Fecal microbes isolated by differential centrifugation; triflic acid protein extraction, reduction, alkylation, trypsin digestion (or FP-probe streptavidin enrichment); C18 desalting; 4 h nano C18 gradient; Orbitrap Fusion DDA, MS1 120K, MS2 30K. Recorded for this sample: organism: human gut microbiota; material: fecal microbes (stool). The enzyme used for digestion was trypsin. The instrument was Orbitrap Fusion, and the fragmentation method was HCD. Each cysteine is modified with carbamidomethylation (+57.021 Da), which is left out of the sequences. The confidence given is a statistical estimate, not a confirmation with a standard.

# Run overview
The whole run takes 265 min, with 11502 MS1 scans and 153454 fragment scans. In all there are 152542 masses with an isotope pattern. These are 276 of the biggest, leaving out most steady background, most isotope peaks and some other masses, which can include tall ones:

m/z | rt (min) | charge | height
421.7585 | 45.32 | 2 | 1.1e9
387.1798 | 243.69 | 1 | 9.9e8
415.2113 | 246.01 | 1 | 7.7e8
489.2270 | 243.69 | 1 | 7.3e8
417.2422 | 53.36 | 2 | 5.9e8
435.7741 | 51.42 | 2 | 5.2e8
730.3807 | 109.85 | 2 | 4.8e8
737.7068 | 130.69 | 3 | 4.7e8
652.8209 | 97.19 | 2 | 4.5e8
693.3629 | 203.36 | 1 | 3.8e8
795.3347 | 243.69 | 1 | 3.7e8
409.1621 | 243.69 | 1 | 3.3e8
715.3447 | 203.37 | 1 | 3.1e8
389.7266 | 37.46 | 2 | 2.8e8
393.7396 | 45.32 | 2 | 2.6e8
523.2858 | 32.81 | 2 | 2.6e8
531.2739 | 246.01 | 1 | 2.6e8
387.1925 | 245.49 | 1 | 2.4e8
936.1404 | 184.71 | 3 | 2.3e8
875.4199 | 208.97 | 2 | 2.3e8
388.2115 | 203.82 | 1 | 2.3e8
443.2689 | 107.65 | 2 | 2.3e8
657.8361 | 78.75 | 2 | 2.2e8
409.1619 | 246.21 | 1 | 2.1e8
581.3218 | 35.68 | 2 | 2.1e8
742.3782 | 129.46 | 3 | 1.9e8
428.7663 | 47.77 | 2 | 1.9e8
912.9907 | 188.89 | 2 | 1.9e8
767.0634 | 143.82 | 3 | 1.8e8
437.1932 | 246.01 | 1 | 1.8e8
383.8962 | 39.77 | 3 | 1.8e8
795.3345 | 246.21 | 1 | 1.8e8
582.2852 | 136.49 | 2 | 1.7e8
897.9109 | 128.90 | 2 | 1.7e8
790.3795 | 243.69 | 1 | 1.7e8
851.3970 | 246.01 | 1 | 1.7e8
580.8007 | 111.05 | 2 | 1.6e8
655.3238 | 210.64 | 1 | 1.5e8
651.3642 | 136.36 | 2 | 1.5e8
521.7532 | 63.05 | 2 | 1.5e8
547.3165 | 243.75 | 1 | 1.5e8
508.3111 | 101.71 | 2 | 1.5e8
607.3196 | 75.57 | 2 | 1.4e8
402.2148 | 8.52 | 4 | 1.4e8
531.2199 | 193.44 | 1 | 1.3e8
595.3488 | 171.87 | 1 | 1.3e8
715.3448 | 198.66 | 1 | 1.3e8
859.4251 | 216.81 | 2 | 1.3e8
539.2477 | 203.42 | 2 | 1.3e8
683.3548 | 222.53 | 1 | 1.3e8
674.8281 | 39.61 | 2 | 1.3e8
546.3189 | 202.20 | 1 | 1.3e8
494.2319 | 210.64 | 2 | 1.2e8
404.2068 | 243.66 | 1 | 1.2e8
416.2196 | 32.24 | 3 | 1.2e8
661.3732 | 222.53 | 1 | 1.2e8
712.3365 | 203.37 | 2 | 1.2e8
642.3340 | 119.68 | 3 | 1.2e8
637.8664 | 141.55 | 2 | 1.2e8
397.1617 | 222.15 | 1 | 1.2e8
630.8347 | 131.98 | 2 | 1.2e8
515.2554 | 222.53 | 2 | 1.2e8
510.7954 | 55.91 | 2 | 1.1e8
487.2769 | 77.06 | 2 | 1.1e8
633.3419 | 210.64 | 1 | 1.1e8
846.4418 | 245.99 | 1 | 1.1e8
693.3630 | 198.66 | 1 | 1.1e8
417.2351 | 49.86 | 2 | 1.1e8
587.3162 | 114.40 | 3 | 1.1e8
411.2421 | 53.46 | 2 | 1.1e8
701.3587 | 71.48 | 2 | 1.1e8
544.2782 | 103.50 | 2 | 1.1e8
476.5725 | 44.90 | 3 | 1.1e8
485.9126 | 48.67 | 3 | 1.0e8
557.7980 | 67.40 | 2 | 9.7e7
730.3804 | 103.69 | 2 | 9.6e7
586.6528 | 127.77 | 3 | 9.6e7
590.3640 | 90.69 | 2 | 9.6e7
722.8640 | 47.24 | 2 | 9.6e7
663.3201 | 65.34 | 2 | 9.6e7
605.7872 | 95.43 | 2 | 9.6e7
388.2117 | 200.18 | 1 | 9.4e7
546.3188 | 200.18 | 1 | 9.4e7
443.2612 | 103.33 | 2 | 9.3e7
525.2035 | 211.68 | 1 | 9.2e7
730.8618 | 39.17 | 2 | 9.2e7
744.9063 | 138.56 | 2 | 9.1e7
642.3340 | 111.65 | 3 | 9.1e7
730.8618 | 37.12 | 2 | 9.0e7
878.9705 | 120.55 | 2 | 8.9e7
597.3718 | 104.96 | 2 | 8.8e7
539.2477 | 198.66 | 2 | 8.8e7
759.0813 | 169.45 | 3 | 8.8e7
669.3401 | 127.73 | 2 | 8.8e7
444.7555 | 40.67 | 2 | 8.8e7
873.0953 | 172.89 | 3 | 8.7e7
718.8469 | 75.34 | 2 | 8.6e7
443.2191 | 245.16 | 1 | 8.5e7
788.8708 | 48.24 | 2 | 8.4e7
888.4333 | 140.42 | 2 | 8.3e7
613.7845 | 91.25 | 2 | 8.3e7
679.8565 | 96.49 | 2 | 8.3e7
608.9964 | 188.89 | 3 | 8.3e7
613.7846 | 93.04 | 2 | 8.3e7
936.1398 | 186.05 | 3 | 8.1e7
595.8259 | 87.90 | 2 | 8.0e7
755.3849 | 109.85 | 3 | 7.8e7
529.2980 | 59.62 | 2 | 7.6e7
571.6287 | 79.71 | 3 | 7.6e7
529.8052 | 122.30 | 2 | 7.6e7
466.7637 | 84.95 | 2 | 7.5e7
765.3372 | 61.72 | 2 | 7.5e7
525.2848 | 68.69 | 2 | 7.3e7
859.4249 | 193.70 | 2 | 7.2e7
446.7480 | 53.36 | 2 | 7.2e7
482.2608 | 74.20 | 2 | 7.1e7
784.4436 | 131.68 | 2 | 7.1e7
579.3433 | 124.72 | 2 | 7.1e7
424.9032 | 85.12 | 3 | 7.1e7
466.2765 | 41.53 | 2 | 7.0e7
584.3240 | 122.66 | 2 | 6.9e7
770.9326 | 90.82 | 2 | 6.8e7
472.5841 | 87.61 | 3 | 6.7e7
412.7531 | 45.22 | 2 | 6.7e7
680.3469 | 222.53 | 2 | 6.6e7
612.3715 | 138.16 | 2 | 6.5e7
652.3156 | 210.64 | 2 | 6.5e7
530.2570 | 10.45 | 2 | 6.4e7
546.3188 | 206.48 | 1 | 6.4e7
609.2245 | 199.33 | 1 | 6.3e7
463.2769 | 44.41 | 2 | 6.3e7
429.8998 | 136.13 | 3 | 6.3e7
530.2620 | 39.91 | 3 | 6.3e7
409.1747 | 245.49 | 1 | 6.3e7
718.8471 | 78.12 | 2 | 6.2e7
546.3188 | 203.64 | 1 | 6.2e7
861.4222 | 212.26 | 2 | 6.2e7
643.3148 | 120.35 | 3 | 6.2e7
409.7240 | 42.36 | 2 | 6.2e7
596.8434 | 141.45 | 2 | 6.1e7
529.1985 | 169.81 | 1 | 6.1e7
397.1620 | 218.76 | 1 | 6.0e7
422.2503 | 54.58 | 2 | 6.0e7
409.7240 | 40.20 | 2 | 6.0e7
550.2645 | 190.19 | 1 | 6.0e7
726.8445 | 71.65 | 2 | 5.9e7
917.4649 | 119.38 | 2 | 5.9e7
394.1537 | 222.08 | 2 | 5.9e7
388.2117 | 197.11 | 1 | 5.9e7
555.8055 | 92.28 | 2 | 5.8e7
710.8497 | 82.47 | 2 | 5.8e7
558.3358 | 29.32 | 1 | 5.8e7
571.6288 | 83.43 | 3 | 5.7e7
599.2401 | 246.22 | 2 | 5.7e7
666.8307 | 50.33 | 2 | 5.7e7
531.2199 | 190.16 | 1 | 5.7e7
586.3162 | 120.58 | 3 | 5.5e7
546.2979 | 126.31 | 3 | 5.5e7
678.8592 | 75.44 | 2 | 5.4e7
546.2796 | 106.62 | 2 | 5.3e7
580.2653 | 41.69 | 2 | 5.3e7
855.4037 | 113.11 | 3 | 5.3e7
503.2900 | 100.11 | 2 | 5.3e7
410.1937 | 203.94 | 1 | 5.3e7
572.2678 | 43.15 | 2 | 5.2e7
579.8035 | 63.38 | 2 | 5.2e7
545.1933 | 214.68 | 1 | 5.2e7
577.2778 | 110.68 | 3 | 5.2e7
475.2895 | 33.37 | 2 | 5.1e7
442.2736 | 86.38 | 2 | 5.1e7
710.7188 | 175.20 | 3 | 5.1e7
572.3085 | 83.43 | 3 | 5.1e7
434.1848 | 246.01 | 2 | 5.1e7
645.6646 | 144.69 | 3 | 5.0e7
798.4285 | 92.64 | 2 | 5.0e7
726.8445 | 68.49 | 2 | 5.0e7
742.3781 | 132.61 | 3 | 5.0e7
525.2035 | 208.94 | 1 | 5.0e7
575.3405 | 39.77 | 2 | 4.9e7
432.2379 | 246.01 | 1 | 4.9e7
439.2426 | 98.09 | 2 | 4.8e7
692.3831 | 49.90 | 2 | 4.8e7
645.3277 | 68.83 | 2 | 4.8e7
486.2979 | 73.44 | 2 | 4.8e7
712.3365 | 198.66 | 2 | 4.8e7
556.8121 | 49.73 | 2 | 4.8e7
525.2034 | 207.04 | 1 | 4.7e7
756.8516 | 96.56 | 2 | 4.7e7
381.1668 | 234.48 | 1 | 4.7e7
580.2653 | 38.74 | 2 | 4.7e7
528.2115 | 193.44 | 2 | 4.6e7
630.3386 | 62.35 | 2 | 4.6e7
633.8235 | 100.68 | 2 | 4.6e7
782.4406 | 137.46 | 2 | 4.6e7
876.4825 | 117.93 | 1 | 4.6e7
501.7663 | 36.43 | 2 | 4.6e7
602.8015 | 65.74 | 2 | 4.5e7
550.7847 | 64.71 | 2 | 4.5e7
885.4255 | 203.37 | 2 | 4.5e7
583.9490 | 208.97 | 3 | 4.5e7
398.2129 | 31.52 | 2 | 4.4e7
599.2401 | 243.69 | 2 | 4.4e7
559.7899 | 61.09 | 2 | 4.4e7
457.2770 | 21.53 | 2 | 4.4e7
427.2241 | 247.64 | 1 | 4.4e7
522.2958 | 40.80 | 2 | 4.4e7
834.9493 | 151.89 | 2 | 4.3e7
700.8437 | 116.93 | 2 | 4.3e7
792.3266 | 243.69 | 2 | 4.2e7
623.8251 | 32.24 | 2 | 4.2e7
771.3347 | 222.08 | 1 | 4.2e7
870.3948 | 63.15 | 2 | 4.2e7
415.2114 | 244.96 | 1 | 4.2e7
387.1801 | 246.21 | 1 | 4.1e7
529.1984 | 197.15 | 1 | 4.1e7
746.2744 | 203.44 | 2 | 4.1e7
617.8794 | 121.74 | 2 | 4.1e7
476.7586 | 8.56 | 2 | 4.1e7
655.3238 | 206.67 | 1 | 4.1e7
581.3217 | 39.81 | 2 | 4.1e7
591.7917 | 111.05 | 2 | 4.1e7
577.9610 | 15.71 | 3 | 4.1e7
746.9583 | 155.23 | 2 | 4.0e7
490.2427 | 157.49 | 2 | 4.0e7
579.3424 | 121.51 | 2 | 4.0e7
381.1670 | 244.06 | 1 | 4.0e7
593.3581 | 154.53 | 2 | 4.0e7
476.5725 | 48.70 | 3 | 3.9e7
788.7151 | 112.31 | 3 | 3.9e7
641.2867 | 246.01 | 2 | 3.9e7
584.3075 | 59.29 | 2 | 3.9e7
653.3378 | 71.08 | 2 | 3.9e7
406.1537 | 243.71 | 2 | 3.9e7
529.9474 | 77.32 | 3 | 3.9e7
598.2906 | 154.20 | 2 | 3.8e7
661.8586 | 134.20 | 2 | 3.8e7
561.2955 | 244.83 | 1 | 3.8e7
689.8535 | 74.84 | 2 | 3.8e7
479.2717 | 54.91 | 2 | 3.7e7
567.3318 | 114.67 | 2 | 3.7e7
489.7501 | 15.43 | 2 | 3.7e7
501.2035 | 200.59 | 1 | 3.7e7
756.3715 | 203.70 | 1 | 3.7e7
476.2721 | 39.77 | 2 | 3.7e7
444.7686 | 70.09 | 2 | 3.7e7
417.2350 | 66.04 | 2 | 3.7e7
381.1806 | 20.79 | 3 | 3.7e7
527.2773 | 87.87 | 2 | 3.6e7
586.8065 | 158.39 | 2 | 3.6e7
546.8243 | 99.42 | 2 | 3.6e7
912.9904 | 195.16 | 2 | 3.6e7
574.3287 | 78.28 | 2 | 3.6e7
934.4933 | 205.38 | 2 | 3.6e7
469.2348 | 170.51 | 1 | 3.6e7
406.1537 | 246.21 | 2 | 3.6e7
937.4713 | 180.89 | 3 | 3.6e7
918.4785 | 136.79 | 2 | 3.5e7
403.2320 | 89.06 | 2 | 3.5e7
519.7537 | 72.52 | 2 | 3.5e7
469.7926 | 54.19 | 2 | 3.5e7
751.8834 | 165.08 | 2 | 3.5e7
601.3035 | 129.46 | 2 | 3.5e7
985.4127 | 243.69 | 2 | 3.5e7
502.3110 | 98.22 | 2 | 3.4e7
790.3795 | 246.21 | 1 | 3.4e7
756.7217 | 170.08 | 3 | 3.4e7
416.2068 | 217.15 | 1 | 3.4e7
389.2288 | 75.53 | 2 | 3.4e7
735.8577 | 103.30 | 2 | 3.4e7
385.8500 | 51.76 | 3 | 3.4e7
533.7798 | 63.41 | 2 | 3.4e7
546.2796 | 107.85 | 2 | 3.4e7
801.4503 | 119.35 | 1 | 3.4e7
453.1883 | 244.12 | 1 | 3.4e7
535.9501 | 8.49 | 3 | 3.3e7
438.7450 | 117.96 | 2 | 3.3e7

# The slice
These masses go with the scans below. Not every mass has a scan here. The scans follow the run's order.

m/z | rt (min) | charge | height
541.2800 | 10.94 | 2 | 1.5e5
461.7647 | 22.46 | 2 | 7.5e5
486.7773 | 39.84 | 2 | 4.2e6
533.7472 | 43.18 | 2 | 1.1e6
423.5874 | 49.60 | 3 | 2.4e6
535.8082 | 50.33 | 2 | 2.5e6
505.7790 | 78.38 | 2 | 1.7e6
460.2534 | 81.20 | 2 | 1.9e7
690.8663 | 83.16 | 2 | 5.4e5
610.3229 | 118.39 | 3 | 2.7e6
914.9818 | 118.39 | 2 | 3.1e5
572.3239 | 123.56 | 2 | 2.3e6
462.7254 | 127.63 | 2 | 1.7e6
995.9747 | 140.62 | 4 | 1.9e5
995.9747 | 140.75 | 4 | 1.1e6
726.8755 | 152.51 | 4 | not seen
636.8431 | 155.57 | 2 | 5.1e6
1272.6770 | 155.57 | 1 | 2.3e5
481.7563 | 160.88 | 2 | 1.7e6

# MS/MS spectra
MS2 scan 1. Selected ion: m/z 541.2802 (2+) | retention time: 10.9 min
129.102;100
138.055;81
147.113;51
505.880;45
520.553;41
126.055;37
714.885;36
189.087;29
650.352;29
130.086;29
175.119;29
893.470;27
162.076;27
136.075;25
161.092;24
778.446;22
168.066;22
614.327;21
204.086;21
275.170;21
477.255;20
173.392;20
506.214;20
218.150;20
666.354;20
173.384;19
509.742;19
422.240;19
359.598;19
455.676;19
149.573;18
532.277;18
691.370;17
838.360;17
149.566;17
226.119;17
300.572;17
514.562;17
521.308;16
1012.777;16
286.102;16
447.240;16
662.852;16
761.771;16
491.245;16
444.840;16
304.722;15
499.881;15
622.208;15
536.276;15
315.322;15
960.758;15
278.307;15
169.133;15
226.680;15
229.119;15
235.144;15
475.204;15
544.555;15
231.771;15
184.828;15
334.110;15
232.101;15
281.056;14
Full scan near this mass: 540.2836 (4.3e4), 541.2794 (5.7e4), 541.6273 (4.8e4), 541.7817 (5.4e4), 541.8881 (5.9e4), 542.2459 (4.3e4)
Best hit: TSDKEVFGAK (confidence 99%)
Annotation: 129.10 (y1-H2O); 130.09 (y1-NH3); 147.11 (y1); 161.09 (a2); 189.09 (b2); 218.15 (y2); 275.17 (y3); 286.10 (b3-H2O); 422.24 (y4); 447.24 (y8++); 521.31 (y5); 532.28 (precursor-H2O++); 650.35 (y6); 778.45 (y7); 893.47 (y8)

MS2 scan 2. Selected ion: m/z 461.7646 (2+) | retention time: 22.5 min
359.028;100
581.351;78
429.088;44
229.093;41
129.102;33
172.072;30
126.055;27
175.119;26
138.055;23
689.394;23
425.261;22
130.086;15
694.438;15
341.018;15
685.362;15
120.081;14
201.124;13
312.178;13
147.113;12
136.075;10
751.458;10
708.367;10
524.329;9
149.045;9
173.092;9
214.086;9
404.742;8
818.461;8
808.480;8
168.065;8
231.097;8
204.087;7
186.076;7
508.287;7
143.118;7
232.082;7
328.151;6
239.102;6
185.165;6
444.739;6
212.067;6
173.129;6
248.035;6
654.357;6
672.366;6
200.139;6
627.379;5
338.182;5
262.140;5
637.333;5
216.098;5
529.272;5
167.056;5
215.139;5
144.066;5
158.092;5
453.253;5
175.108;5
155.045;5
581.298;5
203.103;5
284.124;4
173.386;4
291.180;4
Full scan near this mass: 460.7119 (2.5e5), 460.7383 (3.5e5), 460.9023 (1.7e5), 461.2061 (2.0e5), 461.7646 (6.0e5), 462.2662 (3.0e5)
Best hit: NGGIGVLHR (confidence 99%)
Annotation: 155.05 (b2-NH3); 158.09 (y1-NH3); 172.07 (b2); 175.12 (y1); 212.07 (b3-NH3); 229.09 (b3); 291.18 (y5++); 312.18 (y2); 404.74 (y8++); 425.26 (y3); 453.25 (precursor-NH3++); 524.33 (y4); 581.35 (y5); 694.44 (y6); 751.46 (y7); 808.48 (y8)

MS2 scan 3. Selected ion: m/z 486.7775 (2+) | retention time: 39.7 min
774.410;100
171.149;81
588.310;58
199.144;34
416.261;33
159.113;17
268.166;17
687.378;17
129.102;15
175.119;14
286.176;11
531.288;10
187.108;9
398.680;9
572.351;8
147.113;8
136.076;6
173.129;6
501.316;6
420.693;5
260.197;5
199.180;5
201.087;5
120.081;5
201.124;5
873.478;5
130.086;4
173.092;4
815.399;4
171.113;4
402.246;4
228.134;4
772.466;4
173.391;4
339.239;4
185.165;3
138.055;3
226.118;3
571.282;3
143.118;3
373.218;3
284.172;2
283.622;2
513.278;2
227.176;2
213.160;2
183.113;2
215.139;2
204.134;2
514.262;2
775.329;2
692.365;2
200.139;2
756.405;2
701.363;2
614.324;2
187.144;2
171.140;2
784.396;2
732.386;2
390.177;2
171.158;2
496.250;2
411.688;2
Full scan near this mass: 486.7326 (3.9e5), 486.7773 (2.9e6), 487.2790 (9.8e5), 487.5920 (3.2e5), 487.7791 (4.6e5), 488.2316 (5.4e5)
Best hit: VVSVGDGIAR (confidence 99%)
Annotation: 143.12 (GI-CO internal); 159.11 (VS-CO internal); 171.11 (GI internal); 171.15 (a2); 175.12 (y1); 187.11 (VS internal); 199.14 (b2); 268.17 (b3-H2O); 286.18 (b3); 416.26 (y4); 513.28 (y5-H2O); 514.26 (y5-NH3); 531.29 (y5); 571.28 (y6-NH3); 588.31 (y6); 687.38 (y7); 756.41 (y8-H2O); 774.41 (y8); 873.48 (y9)

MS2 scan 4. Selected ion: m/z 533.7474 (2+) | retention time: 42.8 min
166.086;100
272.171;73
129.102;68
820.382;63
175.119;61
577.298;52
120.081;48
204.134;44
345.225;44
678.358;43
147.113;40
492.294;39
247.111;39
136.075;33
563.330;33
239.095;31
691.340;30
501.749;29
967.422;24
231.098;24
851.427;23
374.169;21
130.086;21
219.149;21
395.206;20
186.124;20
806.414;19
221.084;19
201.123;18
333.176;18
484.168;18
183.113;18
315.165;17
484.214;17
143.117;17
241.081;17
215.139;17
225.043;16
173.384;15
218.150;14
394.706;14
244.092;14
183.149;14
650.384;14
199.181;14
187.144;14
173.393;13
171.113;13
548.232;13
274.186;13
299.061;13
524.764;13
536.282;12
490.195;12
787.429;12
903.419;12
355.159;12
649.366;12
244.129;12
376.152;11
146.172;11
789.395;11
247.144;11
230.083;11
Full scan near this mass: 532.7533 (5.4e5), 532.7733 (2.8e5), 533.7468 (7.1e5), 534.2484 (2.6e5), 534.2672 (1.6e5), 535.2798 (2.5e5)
Best hit: VM[Oxidation]ENPFEGK (confidence 99%)
Annotation: 120.08 (imm(F)); 129.10 (y1-H2O); 130.09 (y1-NH3); 147.11 (y1); 183.11 (b2-CH4SO); 186.12 (y2-H2O); 204.13 (y2); 247.11 (b2); 315.17 (y3-H2O); 333.18 (y3); 374.17 (PFE internal); 376.15 (b3); 484.21 (y8++); 490.20 (b4); 501.75 (precursor-CH4SO++); 577.30 (y5); 691.34 (y6); 820.38 (y7); 903.42 (y8-CH4SO); 967.42 (y8)

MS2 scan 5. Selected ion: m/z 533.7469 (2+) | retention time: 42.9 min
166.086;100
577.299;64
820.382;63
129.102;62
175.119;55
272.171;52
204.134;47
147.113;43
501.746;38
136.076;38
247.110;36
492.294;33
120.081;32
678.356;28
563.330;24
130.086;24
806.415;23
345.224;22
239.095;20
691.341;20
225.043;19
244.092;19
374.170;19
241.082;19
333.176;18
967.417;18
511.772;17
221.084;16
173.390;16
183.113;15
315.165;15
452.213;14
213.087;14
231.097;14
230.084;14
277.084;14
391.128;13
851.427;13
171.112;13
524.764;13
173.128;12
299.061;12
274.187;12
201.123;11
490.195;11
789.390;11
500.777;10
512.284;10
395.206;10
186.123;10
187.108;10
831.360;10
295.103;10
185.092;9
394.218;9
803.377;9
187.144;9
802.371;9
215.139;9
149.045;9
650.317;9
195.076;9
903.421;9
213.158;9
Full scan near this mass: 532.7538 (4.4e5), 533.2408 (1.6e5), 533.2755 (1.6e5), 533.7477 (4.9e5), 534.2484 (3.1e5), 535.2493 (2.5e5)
Same precursor as scan 4 and at about the same time. Recurring here: that scan's b4, y1, y2, y3, y5, y6, y7 and y8.
Best hit: VM[Oxidation]ENPFEGK (confidence 99%)
Annotation: 120.08 (imm(F)); 129.10 (y1-H2O); 130.09 (y1-NH3); 147.11 (y1); 183.11 (b2-CH4SO); 186.12 (y2-H2O); 187.11 (y2-NH3); 204.13 (y2); 247.11 (b2); 315.17 (y3-H2O); 333.18 (y3); 374.17 (PFE internal); 391.13 (M[Oxidation]EN internal); 490.20 (b4); 501.75 (precursor-CH4SO++); 577.30 (y5); 691.34 (y6); 802.37 (y7-H2O); 803.38 (y7-H2O M+1); 820.38 (y7); 903.42 (y8-CH4SO); 967.42 (y8)

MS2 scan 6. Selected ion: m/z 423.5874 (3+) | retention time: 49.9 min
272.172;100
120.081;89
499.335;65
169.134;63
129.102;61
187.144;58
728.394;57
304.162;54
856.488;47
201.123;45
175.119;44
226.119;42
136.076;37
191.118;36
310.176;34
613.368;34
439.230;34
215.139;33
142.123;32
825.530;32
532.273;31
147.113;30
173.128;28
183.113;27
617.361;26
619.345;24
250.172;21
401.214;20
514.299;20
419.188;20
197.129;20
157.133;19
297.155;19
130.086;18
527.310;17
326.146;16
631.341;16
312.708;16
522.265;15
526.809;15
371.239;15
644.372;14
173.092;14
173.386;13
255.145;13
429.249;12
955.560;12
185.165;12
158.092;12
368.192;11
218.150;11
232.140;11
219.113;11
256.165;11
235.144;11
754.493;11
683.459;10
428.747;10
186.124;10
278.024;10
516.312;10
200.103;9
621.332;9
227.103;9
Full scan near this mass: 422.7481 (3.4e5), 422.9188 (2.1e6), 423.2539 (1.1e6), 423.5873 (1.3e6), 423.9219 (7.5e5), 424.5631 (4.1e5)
Best hit: FAPQAAALPVRK (confidence 99%)
Annotation: 120.08 (imm(F)); 129.10 (y1-H2O); 130.09 (y1-NH3); 147.11 (y1); 191.12 (a2); 219.11 (b2); 250.17 (y4++); 499.34 (y4); 683.46 (y6); 754.49 (y7); 825.53 (y8)
Likely interfering peptide: ITPVKDVIEPR (3+, m/z 422.92): 175.12 (y1); 215.14 (b2); 272.17 (y2); 401.21 (y3); 514.30 (y4); 613.37 (y5); 728.39 (y6); 856.49 (y7); 955.56 (y8)

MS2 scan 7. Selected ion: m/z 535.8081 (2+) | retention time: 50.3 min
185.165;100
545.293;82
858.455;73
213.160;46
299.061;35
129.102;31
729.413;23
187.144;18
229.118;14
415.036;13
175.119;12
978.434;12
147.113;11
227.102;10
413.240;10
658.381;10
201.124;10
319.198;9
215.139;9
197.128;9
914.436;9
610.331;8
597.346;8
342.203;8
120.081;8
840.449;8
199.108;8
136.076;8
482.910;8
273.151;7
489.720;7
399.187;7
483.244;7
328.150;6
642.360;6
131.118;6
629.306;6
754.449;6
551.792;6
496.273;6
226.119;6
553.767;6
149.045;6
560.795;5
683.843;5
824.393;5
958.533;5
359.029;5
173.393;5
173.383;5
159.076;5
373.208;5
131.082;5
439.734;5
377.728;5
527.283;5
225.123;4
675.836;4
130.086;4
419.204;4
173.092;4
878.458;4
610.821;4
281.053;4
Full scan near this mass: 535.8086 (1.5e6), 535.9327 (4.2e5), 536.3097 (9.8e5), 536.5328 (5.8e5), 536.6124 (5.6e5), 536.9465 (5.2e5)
Best hit: LVEAIPETAK (confidence 99%)
Annotation: 129.10 (y1-H2O); 130.09 (y1-NH3); 147.11 (y1); 173.09 (TA internal); 185.17 (a2); 199.11 (PE-CO internal); 201.12 (y2-NH3); 213.16 (b2); 227.10 (PE internal); 229.12 (VE internal); 273.15 (y5++); 319.20 (y3); 328.15 (PET internal); 342.20 (b3); 399.19 (PETA internal); 413.24 (b4); 527.28 (y5-H2O); 545.29 (y5); 658.38 (y6); 729.41 (y7); 840.45 (y8-H2O); 858.46 (y8)

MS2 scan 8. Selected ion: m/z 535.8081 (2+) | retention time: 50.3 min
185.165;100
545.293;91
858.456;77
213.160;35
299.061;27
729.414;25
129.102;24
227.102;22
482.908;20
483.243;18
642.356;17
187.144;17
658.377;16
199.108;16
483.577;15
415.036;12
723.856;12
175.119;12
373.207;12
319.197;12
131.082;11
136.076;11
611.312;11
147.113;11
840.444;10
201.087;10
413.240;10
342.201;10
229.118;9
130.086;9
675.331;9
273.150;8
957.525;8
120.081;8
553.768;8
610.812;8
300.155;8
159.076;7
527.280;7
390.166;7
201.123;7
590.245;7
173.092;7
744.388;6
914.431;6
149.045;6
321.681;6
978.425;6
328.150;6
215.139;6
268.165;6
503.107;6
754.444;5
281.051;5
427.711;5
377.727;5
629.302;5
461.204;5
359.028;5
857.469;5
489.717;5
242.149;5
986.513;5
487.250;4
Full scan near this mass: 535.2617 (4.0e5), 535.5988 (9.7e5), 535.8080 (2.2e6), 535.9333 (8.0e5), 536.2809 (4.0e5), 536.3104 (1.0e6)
Same precursor as scan 7 and at about the same time. The peaks in common include that scan's b4, y1, y3, y5, y5++, y6, y7 and y8.
Best hit: LVEAIPETAK (confidence 99%)
Annotation: 129.10 (y1-H2O); 130.09 (y1-NH3); 147.11 (y1); 173.09 (TA internal); 185.17 (a2); 199.11 (PE-CO internal); 201.09 (EA internal); 201.12 (y2-NH3); 213.16 (b2); 227.10 (PE internal); 229.12 (VE internal); 273.15 (y5++); 300.16 (VEA internal); 319.20 (y3); 328.15 (PET internal); 342.20 (b3); 413.24 (b4); 527.28 (y5-H2O); 545.29 (y5); 658.38 (y6); 729.41 (y7); 840.44 (y8-H2O); 858.46 (y8); 957.53 (y9)

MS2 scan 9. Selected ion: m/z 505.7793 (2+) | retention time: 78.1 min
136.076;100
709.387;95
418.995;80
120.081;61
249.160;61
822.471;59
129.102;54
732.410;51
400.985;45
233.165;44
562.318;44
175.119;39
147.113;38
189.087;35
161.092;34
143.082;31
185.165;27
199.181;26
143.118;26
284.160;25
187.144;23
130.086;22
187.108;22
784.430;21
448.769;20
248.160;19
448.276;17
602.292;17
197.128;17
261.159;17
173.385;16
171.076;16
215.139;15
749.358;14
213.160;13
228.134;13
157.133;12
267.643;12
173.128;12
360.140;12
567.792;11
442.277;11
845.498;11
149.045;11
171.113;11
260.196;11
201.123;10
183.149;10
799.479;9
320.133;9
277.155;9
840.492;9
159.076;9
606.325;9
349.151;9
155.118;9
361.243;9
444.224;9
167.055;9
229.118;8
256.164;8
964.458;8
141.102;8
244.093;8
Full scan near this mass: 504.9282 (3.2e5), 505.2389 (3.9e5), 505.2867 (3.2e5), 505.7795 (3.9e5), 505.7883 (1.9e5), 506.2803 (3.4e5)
Best hit: STLFNSLTK (confidence 99%)
Annotation: 120.08 (imm(F)); 129.10 (y1-H2O); 130.09 (y1-NH3); 147.11 (y1); 161.09 (a2); 171.08 (b2-H2O); 189.09 (b2); 248.16 (y2); 284.16 (b3-H2O); 349.15 (FNS internal); 361.24 (y3); 448.28 (y4); 562.32 (y5); 709.39 (y6); 822.47 (y7)

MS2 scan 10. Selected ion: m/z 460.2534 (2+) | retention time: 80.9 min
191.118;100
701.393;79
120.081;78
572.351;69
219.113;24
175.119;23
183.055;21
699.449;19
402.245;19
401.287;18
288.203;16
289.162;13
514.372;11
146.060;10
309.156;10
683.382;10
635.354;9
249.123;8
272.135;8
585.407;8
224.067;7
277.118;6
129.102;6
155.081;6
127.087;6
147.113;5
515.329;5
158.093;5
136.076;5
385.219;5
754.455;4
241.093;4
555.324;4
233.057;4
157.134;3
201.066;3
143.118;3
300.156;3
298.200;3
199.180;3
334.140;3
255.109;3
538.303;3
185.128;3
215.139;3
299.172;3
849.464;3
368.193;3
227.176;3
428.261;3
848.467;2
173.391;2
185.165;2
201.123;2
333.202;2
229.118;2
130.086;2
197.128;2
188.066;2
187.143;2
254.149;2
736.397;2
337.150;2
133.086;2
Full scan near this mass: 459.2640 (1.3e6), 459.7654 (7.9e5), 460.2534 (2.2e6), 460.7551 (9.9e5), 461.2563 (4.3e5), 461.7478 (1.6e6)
Best hit: AFEGNIIR (confidence 50%); AFEGNILR (confidence 50%)
Annotation (first sequence): 120.08 (imm(F)); 158.09 (y1-NH3); 175.12 (y1); 191.12 (a2); 199.18 (II-CO internal); 219.11 (b2); 227.18 (II internal); 249.12 (FE-CO internal); 277.12 (FE internal); 288.20 (y2); 334.14 (FEG internal); 401.29 (y3); 515.33 (y4); 555.32 (y5-NH3); 572.35 (y5); 683.38 (y6-H2O); 701.39 (y6); 848.47 (y7); 849.46 (y7 M+1)

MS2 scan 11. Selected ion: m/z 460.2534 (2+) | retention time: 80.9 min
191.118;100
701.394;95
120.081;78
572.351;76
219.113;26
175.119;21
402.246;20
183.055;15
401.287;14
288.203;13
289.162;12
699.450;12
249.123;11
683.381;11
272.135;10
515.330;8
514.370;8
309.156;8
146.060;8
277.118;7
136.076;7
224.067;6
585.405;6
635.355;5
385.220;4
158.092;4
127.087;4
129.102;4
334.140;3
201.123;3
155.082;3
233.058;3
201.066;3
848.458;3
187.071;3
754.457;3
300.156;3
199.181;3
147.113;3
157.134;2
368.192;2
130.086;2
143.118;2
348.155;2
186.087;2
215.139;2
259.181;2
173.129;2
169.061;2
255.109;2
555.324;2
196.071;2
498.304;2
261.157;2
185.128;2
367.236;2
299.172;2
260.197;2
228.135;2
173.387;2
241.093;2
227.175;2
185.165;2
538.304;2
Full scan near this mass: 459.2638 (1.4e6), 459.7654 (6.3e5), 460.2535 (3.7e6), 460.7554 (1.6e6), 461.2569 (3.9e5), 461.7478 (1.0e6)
Best hit: AFEGNIIR (confidence 50%); AFEGNILR (confidence 50%)
Annotation (first sequence): 120.08 (imm(F)); 158.09 (y1-NH3); 169.06 (EG-H2O internal); 175.12 (y1); 187.07 (EG internal); 191.12 (a2); 199.18 (II-CO internal); 219.11 (b2); 227.18 (II internal); 228.14 (NI internal); 249.12 (FE-CO internal); 277.12 (FE internal); 288.20 (y2); 334.14 (FEG internal); 348.16 (b3); 401.29 (y3); 498.30 (y4-NH3); 515.33 (y4); 555.32 (y5-NH3); 572.35 (y5); 683.38 (y6-H2O); 701.39 (y6); 848.46 (y7)

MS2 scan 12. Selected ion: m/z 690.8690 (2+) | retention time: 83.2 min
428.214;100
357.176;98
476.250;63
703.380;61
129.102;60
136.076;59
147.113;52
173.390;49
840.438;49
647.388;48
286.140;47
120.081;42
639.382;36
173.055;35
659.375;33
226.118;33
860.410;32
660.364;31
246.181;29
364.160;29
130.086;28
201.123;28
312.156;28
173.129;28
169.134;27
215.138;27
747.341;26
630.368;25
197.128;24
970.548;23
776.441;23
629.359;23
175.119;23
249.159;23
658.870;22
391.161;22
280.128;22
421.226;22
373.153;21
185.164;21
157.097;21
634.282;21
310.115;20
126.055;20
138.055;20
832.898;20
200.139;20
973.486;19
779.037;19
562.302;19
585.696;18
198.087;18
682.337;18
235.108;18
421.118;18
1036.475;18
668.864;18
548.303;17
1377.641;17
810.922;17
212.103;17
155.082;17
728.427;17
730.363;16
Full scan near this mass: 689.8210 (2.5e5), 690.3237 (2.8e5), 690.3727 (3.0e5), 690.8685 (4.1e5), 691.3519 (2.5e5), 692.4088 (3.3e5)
Best hit: [Carbamyl]-EIAAIHPNM[Oxidation]VVK (confidence 85%)
Annotation: 129.10 (y1-H2O); 130.09 (y1-NH3); 147.11 (y1); 173.06 (b1); 246.18 (y2); 286.14 (b2); 357.18 (b3); 428.21 (b4); 548.30 (y10++); 639.38 (y6-CH4SO); 658.87 (precursor-CH4SO++); 659.38 (precursor-CH4SO++ M+1); 703.38 (y6); 776.44 (y7-CH4SO); 840.44 (y7)

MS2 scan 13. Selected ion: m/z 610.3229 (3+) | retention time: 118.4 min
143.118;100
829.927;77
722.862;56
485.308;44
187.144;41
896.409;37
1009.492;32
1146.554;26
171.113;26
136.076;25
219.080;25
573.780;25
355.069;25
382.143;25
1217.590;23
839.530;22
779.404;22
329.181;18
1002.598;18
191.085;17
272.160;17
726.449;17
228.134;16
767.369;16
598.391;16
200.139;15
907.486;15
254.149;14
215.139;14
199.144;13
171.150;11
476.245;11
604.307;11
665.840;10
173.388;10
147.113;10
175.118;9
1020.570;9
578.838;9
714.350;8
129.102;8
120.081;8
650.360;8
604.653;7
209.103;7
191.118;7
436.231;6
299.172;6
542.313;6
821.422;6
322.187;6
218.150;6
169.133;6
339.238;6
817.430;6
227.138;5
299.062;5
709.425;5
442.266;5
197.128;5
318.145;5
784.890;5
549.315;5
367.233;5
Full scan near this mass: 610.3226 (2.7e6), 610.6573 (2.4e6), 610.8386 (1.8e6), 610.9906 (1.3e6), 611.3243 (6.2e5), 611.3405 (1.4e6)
Best hit: GITINIAHIEYQTAER (confidence 99%)
Annotation: 136.08 (imm(Y)); 143.12 (a2); 171.11 (b2); 175.12 (y1); 187.14 (IT-CO internal); 197.13 (IT-H2O internal); 200.14 (IN-CO internal); 209.10 (AH internal); 215.14 (IT internal); 228.13 (IN internal); 254.15 (b3-H2O); 272.16 (b3); 299.17 (NIA internal); 322.19 (IAH internal); 329.18 (TIN internal); 367.23 (b4-H2O); 436.23 (NIAH internal); 442.27 (ITIN internal); 476.25 (y4); 573.78 (y9++); 604.31 (y5); 604.65 (precursor-NH3+++); 665.84 (y11++); 714.35 (y12-NH3++); 722.86 (y12++); 767.37 (y6); 779.40 (y13++); 821.42 (y14-NH3++); 829.93 (y14++); 896.41 (y7); 1009.49 (y8); 1146.55 (y9); 1217.59 (y10)
Likely interfering peptide: M[Oxidation]AYLQIPGIAK (2+, m/z 610.84): 147.11 (y1); 218.15 (y2); 219.08 (b2); 382.14 (b3); 485.31 (y5); 598.39 (y6); 726.45 (y7); 839.53 (y8); 1002.60 (y9)

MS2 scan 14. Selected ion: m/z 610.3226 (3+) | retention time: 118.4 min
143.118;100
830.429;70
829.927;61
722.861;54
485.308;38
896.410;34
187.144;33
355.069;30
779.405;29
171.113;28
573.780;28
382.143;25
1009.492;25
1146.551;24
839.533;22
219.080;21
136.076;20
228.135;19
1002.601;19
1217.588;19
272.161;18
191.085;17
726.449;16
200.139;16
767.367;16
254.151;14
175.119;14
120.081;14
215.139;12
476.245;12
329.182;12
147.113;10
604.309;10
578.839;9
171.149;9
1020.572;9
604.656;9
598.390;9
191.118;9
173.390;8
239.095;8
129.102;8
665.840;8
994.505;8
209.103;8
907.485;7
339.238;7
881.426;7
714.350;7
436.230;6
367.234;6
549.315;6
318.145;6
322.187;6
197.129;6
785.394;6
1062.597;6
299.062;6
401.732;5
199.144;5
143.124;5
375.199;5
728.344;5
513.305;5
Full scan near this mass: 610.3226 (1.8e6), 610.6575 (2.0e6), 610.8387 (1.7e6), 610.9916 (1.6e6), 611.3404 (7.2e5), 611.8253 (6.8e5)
The same precursor as scan 13 and at about the same time. Shared peaks include scan 13's y8, y9, y9++, y10, y11++, y12++, y13++ and y14++.
Best hit: GITINIAHIEYQTAER (confidence 99%)
Annotation: 136.08 (imm(Y)); 143.12 (a2); 171.11 (b2); 175.12 (y1); 187.14 (IT-CO internal); 197.13 (IT-H2O internal); 200.14 (IN-CO internal); 209.10 (AH internal); 215.14 (IT internal); 228.14 (IN internal); 254.15 (b3-H2O); 272.16 (b3); 322.19 (IAH internal); 329.18 (TIN internal); 367.23 (b4-H2O); 375.20 (y3); 401.73 (b8-H2O++); 436.23 (NIAH internal); 476.25 (y4); 573.78 (y9++); 604.31 (y5); 665.84 (y11++); 714.35 (y12-NH3++); 722.86 (y12++); 767.37 (y6); 779.41 (y13++); 829.93 (y14++); 830.43 (y14++ M+1); 896.41 (y7); 1009.49 (y8); 1062.60 (b10); 1146.55 (y9); 1217.59 (y10)
Likely interfering peptide: M[Oxidation]AYLQIPGIAK (2+, m/z 610.84): 147.11 (y1); 219.08 (b2); 382.14 (b3); 485.31 (y5); 598.39 (y6); 726.45 (y7); 839.53 (y8); 1002.60 (y9)

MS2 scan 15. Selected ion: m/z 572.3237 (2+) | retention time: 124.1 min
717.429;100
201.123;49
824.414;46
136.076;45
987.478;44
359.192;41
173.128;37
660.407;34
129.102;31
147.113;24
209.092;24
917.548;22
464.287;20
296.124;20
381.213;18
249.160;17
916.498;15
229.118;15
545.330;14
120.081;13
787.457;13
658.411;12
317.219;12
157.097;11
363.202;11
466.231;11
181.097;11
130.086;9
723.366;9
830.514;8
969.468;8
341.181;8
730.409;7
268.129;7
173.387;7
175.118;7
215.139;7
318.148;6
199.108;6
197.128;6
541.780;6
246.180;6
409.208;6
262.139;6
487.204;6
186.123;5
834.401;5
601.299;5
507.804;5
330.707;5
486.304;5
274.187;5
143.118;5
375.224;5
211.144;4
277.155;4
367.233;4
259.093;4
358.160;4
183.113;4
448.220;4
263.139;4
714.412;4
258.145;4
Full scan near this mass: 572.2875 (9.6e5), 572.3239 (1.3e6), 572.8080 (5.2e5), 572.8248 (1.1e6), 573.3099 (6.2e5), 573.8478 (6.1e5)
Best hit: EPSLGPVFGIK (confidence 99%)
Annotation: 120.08 (imm(F)); 129.10 (y1-H2O); 130.09 (y1-NH3); 147.11 (y1); 199.11 (a2); 209.09 (b2-H2O); 258.15 (SLG internal); 296.12 (b3-H2O); 317.22 (y3); 330.71 (y6++); 367.23 (LGPV internal); 409.21 (b4-H2O); 464.29 (y4); 466.23 (b5-H2O); 507.80 (y10++); 660.41 (y6); 717.43 (y7); 830.51 (y8); 917.55 (y9)

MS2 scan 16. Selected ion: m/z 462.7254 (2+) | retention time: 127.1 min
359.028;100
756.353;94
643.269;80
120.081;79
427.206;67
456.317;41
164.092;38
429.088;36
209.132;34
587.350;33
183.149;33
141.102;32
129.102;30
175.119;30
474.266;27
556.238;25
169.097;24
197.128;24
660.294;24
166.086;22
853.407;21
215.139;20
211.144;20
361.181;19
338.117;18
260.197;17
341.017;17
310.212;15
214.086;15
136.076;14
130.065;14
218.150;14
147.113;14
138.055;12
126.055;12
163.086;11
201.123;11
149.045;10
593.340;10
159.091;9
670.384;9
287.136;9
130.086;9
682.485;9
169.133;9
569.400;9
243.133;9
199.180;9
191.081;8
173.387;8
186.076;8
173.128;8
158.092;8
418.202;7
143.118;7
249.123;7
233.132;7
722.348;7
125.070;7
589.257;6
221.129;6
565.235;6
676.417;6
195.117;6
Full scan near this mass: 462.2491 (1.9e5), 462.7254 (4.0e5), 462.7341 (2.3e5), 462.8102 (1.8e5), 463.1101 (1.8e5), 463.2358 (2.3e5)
Best hit: no peptide assigned

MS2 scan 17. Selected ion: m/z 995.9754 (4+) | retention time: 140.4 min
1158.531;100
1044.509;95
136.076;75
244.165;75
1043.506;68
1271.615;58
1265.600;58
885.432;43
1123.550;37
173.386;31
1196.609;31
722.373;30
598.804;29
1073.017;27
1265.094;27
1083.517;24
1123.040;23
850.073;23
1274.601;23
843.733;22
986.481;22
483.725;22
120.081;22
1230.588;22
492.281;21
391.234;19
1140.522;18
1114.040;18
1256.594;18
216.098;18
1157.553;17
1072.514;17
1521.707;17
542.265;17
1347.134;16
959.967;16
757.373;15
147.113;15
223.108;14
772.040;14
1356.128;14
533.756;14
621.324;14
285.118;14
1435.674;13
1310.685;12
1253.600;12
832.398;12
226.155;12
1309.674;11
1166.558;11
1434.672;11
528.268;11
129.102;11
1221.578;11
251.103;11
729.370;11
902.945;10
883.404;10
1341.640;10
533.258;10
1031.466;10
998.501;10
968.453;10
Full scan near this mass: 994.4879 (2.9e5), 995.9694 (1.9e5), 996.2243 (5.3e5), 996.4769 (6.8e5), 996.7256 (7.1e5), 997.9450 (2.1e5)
Best hit: FIADHGQNTVIIM[Oxidation]GPGHGGPAGTSQSYLDGTYTETFPK (confidence 99%)
Annotation: 120.08 (imm(F)); 129.10 (y1-H2O); 136.08 (imm(Y)); 147.11 (y1); 216.10 (NT internal); 223.11 (SY-CO internal); 226.16 (y2-H2O); 244.17 (y2); 251.10 (SY internal); 391.23 (y3); 483.73 (b9-H2O++); 492.28 (y4); 533.26 (b10-H2O++); 533.76 (b10-NH3++); 542.27 (b10++); 598.80 (b11++); 621.32 (y5); 722.37 (y6); 757.37 (b14++); 883.40 (b8); 885.43 (y7); 902.95 (b17++); 959.97 (b19++); 986.48 (y8); 1043.51 (y9); 1072.51 (b22++); 1073.02 (b22++ M+1); 1083.52 (b10); 1114.04 (b23-H2O++); 1123.04 (b23++); 1123.55 (b23++ M+1); 1140.52 (y10-H2O); 1158.53 (y10); 1166.56 (b24++); 1196.61 (b11); 1221.58 (b25-H2O++); 1230.59 (b25++); 1253.60 (y11-H2O); 1265.09 (b26-H2O++); 1265.60 (b26-NH3++); 1271.62 (y11); 1309.67 (b12); 1310.69 (b12 M+1); 1347.13 (b27-NH3++); 1434.67 (y12); 1435.67 (y12 M+1); 1521.71 (y13)

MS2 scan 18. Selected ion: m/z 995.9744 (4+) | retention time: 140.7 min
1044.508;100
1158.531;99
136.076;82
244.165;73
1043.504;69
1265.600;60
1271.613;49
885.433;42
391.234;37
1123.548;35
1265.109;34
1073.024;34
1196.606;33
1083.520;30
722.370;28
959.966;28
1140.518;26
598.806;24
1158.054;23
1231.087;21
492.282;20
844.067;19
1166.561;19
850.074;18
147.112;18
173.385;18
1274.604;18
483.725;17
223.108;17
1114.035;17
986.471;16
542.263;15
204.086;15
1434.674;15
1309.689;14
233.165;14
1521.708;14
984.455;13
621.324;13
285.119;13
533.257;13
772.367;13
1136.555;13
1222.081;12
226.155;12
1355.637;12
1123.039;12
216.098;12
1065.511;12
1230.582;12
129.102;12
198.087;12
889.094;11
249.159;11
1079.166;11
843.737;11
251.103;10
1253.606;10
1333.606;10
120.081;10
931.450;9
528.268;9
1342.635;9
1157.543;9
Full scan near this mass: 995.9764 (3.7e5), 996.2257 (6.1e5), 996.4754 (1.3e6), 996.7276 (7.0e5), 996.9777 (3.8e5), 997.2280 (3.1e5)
Same precursor as scan 17 and at about the same time. Recurring here: scan 17's y5, y6, y7, y9, y10, y11, y12 and y13.
Best hit: FIADHGQNTVIIM[Oxidation]GPGHGGPAGTSQSYLDGTYTETFPK (confidence 98%)
Annotation: 120.08 (imm(F)); 129.10 (y1-H2O); 136.08 (imm(Y)); 147.11 (y1); 198.09 (NT-H2O internal); 216.10 (NT internal); 223.11 (SY-CO internal); 226.16 (y2-H2O); 233.17 (a2); 244.17 (y2); 251.10 (SY internal); 391.23 (y3); 483.73 (b9-H2O++); 492.28 (y4); 533.26 (b10-H2O++); 542.26 (b10++); 598.81 (b11++); 621.32 (y5); 722.37 (y6); 885.43 (y7); 931.45 (b18++); 959.97 (b19++); 984.46 (b9); 1043.50 (y9); 1065.51 (b10-H2O); 1083.52 (b10); 1114.04 (b23-H2O++); 1123.04 (b23++); 1140.52 (y10-H2O); 1157.54 (y22++); 1158.05 (b24-NH3++); 1158.53 (y10); 1166.56 (b24++); 1196.61 (b11); 1222.08 (b25-NH3++); 1230.58 (b25++); 1231.09 (b25++ M+1); 1253.61 (y11-H2O); 1265.11 (b26-H2O++); 1265.60 (b26-NH3++); 1271.61 (y11); 1309.69 (b12); 1355.64 (b27++); 1434.67 (y12); 1521.71 (y13)

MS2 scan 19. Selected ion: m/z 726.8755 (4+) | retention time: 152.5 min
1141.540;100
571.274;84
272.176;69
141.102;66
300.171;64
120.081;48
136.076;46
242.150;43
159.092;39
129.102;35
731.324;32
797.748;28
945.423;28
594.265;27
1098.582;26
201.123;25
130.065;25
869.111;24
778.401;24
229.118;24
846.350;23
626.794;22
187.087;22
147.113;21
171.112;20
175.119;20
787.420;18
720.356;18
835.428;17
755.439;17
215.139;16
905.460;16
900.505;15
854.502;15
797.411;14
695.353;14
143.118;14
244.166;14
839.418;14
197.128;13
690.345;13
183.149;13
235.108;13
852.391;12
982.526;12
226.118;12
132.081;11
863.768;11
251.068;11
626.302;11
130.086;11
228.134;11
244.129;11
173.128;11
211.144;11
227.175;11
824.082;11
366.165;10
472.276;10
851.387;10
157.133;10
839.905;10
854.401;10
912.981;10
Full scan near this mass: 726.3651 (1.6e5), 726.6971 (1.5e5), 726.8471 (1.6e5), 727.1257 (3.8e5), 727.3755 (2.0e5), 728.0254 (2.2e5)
Best hit: LWTNGPIADKLQQGLQPVVDHATCSR (confidence 90%)
Annotation: 143.12 (GL-CO internal); 159.09 (imm(W)); 171.11 (GL internal); 175.12 (y1); 183.15 (PI-CO internal); 197.13 (PV internal); 211.14 (PI internal); 226.12 (QP internal); 242.15 (LQ internal); 244.13 (DK internal); 272.18 (a2); 300.17 (b2); 366.17 (y6++); 571.27 (y10++); 594.27 (y5); 626.30 (y11-H2O++); 626.79 (y11-NH3++); 720.36 (y13++); 731.32 (y6); 778.40 (y21+++); 797.41 (y22+++); 797.75 (y22+++ M+1); 835.43 (y23+++); 839.91 (y15-NH3++); 846.35 (y7); 869.11 (y24+++); 945.42 (y8); 1141.54 (y10)

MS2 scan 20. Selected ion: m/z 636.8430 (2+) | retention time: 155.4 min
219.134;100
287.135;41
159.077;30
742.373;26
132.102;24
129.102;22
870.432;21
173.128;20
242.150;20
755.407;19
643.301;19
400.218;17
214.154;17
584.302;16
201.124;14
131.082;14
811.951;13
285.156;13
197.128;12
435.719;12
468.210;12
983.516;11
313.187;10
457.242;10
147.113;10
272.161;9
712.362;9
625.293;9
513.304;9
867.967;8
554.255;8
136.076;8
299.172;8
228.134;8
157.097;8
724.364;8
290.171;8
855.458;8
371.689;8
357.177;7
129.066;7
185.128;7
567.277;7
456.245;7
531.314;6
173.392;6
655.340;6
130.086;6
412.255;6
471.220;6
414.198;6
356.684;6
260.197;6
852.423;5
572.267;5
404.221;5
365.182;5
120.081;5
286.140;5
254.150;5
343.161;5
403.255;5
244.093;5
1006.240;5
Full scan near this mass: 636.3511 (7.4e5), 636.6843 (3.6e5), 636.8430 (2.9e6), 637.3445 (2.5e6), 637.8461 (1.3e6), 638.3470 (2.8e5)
Best hit: SAQLGDAVQLASL (confidence 99%)
Annotation: 131.08 (a2); 132.10 (y1); 159.08 (b2); 185.13 (LA internal); 201.12 (y2-H2O); 214.15 (QL-CO internal); 219.13 (y2); 228.13 (VQ internal); 242.15 (QL internal); 244.09 (GDA internal); 272.16 (y3-H2O); 286.14 (LGD internal); 287.14 (b3); 290.17 (y3); 299.17 (QLG internal); 313.19 (AQL internal); 343.16 (GDAV internal); 357.18 (LGDA internal); 400.22 (b4); 403.26 (y4); 412.26 (AVQL internal); 414.20 (QLGD internal); 457.24 (b5); 513.30 (y5-H2O); 531.31 (y5); 554.26 (b6-H2O); 572.27 (b6); 625.29 (b7-H2O); 643.30 (b7); 724.36 (b8-H2O); 742.37 (b8); 852.42 (b9-H2O); 855.46 (y9-H2O); 870.43 (b9); 983.52 (b10)

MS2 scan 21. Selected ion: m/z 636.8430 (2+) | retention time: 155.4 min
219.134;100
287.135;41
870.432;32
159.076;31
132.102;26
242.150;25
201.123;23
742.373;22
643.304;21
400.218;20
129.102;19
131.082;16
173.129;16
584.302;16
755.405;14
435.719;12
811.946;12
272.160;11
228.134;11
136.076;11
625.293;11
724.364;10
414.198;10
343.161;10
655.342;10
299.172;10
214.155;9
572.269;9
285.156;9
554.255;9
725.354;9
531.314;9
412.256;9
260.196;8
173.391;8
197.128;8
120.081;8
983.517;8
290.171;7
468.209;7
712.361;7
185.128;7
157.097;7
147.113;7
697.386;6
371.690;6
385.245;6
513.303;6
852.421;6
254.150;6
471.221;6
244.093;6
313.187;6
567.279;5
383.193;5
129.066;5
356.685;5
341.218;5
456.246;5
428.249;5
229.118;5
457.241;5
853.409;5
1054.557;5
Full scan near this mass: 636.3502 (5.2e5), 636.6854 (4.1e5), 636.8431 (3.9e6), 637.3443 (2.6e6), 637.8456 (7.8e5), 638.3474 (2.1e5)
The same precursor as scan 20 and at about the same time. Shared peaks include scan 20's b7, b8, b9, b10, y1, y2, y3 and y5.
Best hit: SAQLGDAVQLASL (confidence 99%)
Annotation: 131.08 (a2); 132.10 (y1); 159.08 (b2); 185.13 (LA internal); 201.12 (y2-H2O); 214.16 (QL-CO internal); 219.13 (y2); 228.13 (VQ internal); 242.15 (QL internal); 244.09 (GDA internal); 272.16 (y3-H2O); 287.14 (b3); 290.17 (y3); 299.17 (QLG internal); 313.19 (AQL internal); 341.22 (VQL internal); 343.16 (GDAV internal); 383.19 (b4-NH3); 385.25 (y4-H2O); 400.22 (b4); 412.26 (AVQL internal); 414.20 (QLGD internal); 457.24 (b5); 513.30 (y5-H2O); 531.31 (y5); 554.26 (b6-H2O); 572.27 (b6); 625.29 (b7-H2O); 643.30 (b7); 724.36 (b8-H2O); 742.37 (b8); 852.42 (b9-H2O); 853.41 (b9-NH3); 870.43 (b9); 983.52 (b10); 1054.56 (b11)

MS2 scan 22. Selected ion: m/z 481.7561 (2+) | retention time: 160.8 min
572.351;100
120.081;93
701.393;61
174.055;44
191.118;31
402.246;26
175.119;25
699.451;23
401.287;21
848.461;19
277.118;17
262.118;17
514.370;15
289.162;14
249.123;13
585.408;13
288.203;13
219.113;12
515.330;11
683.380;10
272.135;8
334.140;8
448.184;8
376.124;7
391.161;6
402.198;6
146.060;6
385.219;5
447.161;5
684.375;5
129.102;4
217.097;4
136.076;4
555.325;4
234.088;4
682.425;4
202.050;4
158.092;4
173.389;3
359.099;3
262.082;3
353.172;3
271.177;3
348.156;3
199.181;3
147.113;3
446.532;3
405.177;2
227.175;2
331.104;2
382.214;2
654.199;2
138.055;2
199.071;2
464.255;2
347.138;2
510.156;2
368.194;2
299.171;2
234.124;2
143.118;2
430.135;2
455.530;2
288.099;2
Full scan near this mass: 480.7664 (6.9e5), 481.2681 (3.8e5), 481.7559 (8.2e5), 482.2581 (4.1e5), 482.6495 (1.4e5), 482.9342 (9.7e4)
Best hit: [Carbamyl]-AFEGNIIR (confidence 45%); [Carbamyl]-AFEGNILR (confidence 45%)
Annotation (first sequence): 120.08 (imm(F)); 158.09 (y1-NH3); 175.12 (y1); 199.18 (II-CO internal); 227.18 (II internal); 234.12 (a2); 249.12 (FE-CO internal); 262.12 (b2); 271.18 (y2-NH3); 277.12 (FE internal); 288.20 (y2); 334.14 (FEG internal); 391.16 (b3); 401.29 (y3); 448.18 (b4); 515.33 (y4); 555.33 (y5-NH3); 572.35 (y5); 683.38 (y6-H2O); 701.39 (y6); 848.46 (y7)

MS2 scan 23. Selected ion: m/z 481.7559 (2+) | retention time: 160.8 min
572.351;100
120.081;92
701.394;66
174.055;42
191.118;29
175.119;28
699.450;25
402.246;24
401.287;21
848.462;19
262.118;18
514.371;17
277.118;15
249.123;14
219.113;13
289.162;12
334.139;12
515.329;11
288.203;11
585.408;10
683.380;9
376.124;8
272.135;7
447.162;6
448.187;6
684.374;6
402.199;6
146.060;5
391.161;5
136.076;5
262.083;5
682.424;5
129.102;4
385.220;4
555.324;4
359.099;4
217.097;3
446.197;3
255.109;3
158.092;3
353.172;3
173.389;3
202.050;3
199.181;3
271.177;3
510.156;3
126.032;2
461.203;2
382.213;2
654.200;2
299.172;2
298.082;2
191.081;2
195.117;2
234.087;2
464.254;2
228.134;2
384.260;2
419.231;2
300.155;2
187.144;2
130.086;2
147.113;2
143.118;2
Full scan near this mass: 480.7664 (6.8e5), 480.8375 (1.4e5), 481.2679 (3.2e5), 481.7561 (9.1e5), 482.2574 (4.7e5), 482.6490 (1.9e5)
Best hit: [Carbamyl]-AFEGNIIR (confidence 45%); [Carbamyl]-AFEGNILR (confidence 45%)
Annotation (first sequence): 120.08 (imm(F)); 158.09 (y1-NH3); 175.12 (y1); 228.13 (NI internal); 249.12 (FE-CO internal); 262.12 (b2); 271.18 (y2-NH3); 277.12 (FE internal); 288.20 (y2); 334.14 (FEG internal); 384.26 (y3-NH3); 391.16 (b3); 401.29 (y3); 448.19 (b4); 515.33 (y4); 555.32 (y5-NH3); 572.35 (y5); 683.38 (y6-H2O); 684.37 (y6-NH3); 701.39 (y6); 848.46 (y7)

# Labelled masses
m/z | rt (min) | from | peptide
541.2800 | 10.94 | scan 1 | TSDKEVFGAK
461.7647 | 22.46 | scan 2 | NGGIGVLHR
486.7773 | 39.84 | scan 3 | VVSVGDGIAR
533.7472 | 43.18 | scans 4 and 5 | VM[Oxidation]ENPFEGK
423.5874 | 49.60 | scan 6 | FAPQAAALPVRK
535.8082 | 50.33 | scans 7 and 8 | LVEAIPETAK
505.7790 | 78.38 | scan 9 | STLFNSLTK
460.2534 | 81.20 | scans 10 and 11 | AFEGNIIR (I or L uncertain)
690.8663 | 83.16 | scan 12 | [Carbamyl]-EIAAIHPNM[Oxidation]VVK
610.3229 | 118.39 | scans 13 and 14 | GITINIAHIEYQTAER
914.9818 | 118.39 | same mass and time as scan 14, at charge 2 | GITINIAHIEYQTAER
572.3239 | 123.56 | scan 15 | EPSLGPVFGIK
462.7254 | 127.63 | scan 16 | unknown
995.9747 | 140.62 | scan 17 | FIADHGQNTVIIM[Oxidation]GPGHGGPAGTSQSYLDGTYTETFPK
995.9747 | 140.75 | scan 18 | FIADHGQNTVIIM[Oxidation]GPGHGGPAGTSQSYLDGTYTETFPK
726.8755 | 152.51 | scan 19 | LWTNGPIADKLQQGLQPVVDHATCSR
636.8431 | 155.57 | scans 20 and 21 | SAQLGDAVQLASL
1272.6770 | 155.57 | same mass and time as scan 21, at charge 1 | SAQLGDAVQLASL
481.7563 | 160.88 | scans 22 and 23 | [Carbamyl]-AFEGNIIR (I or L uncertain)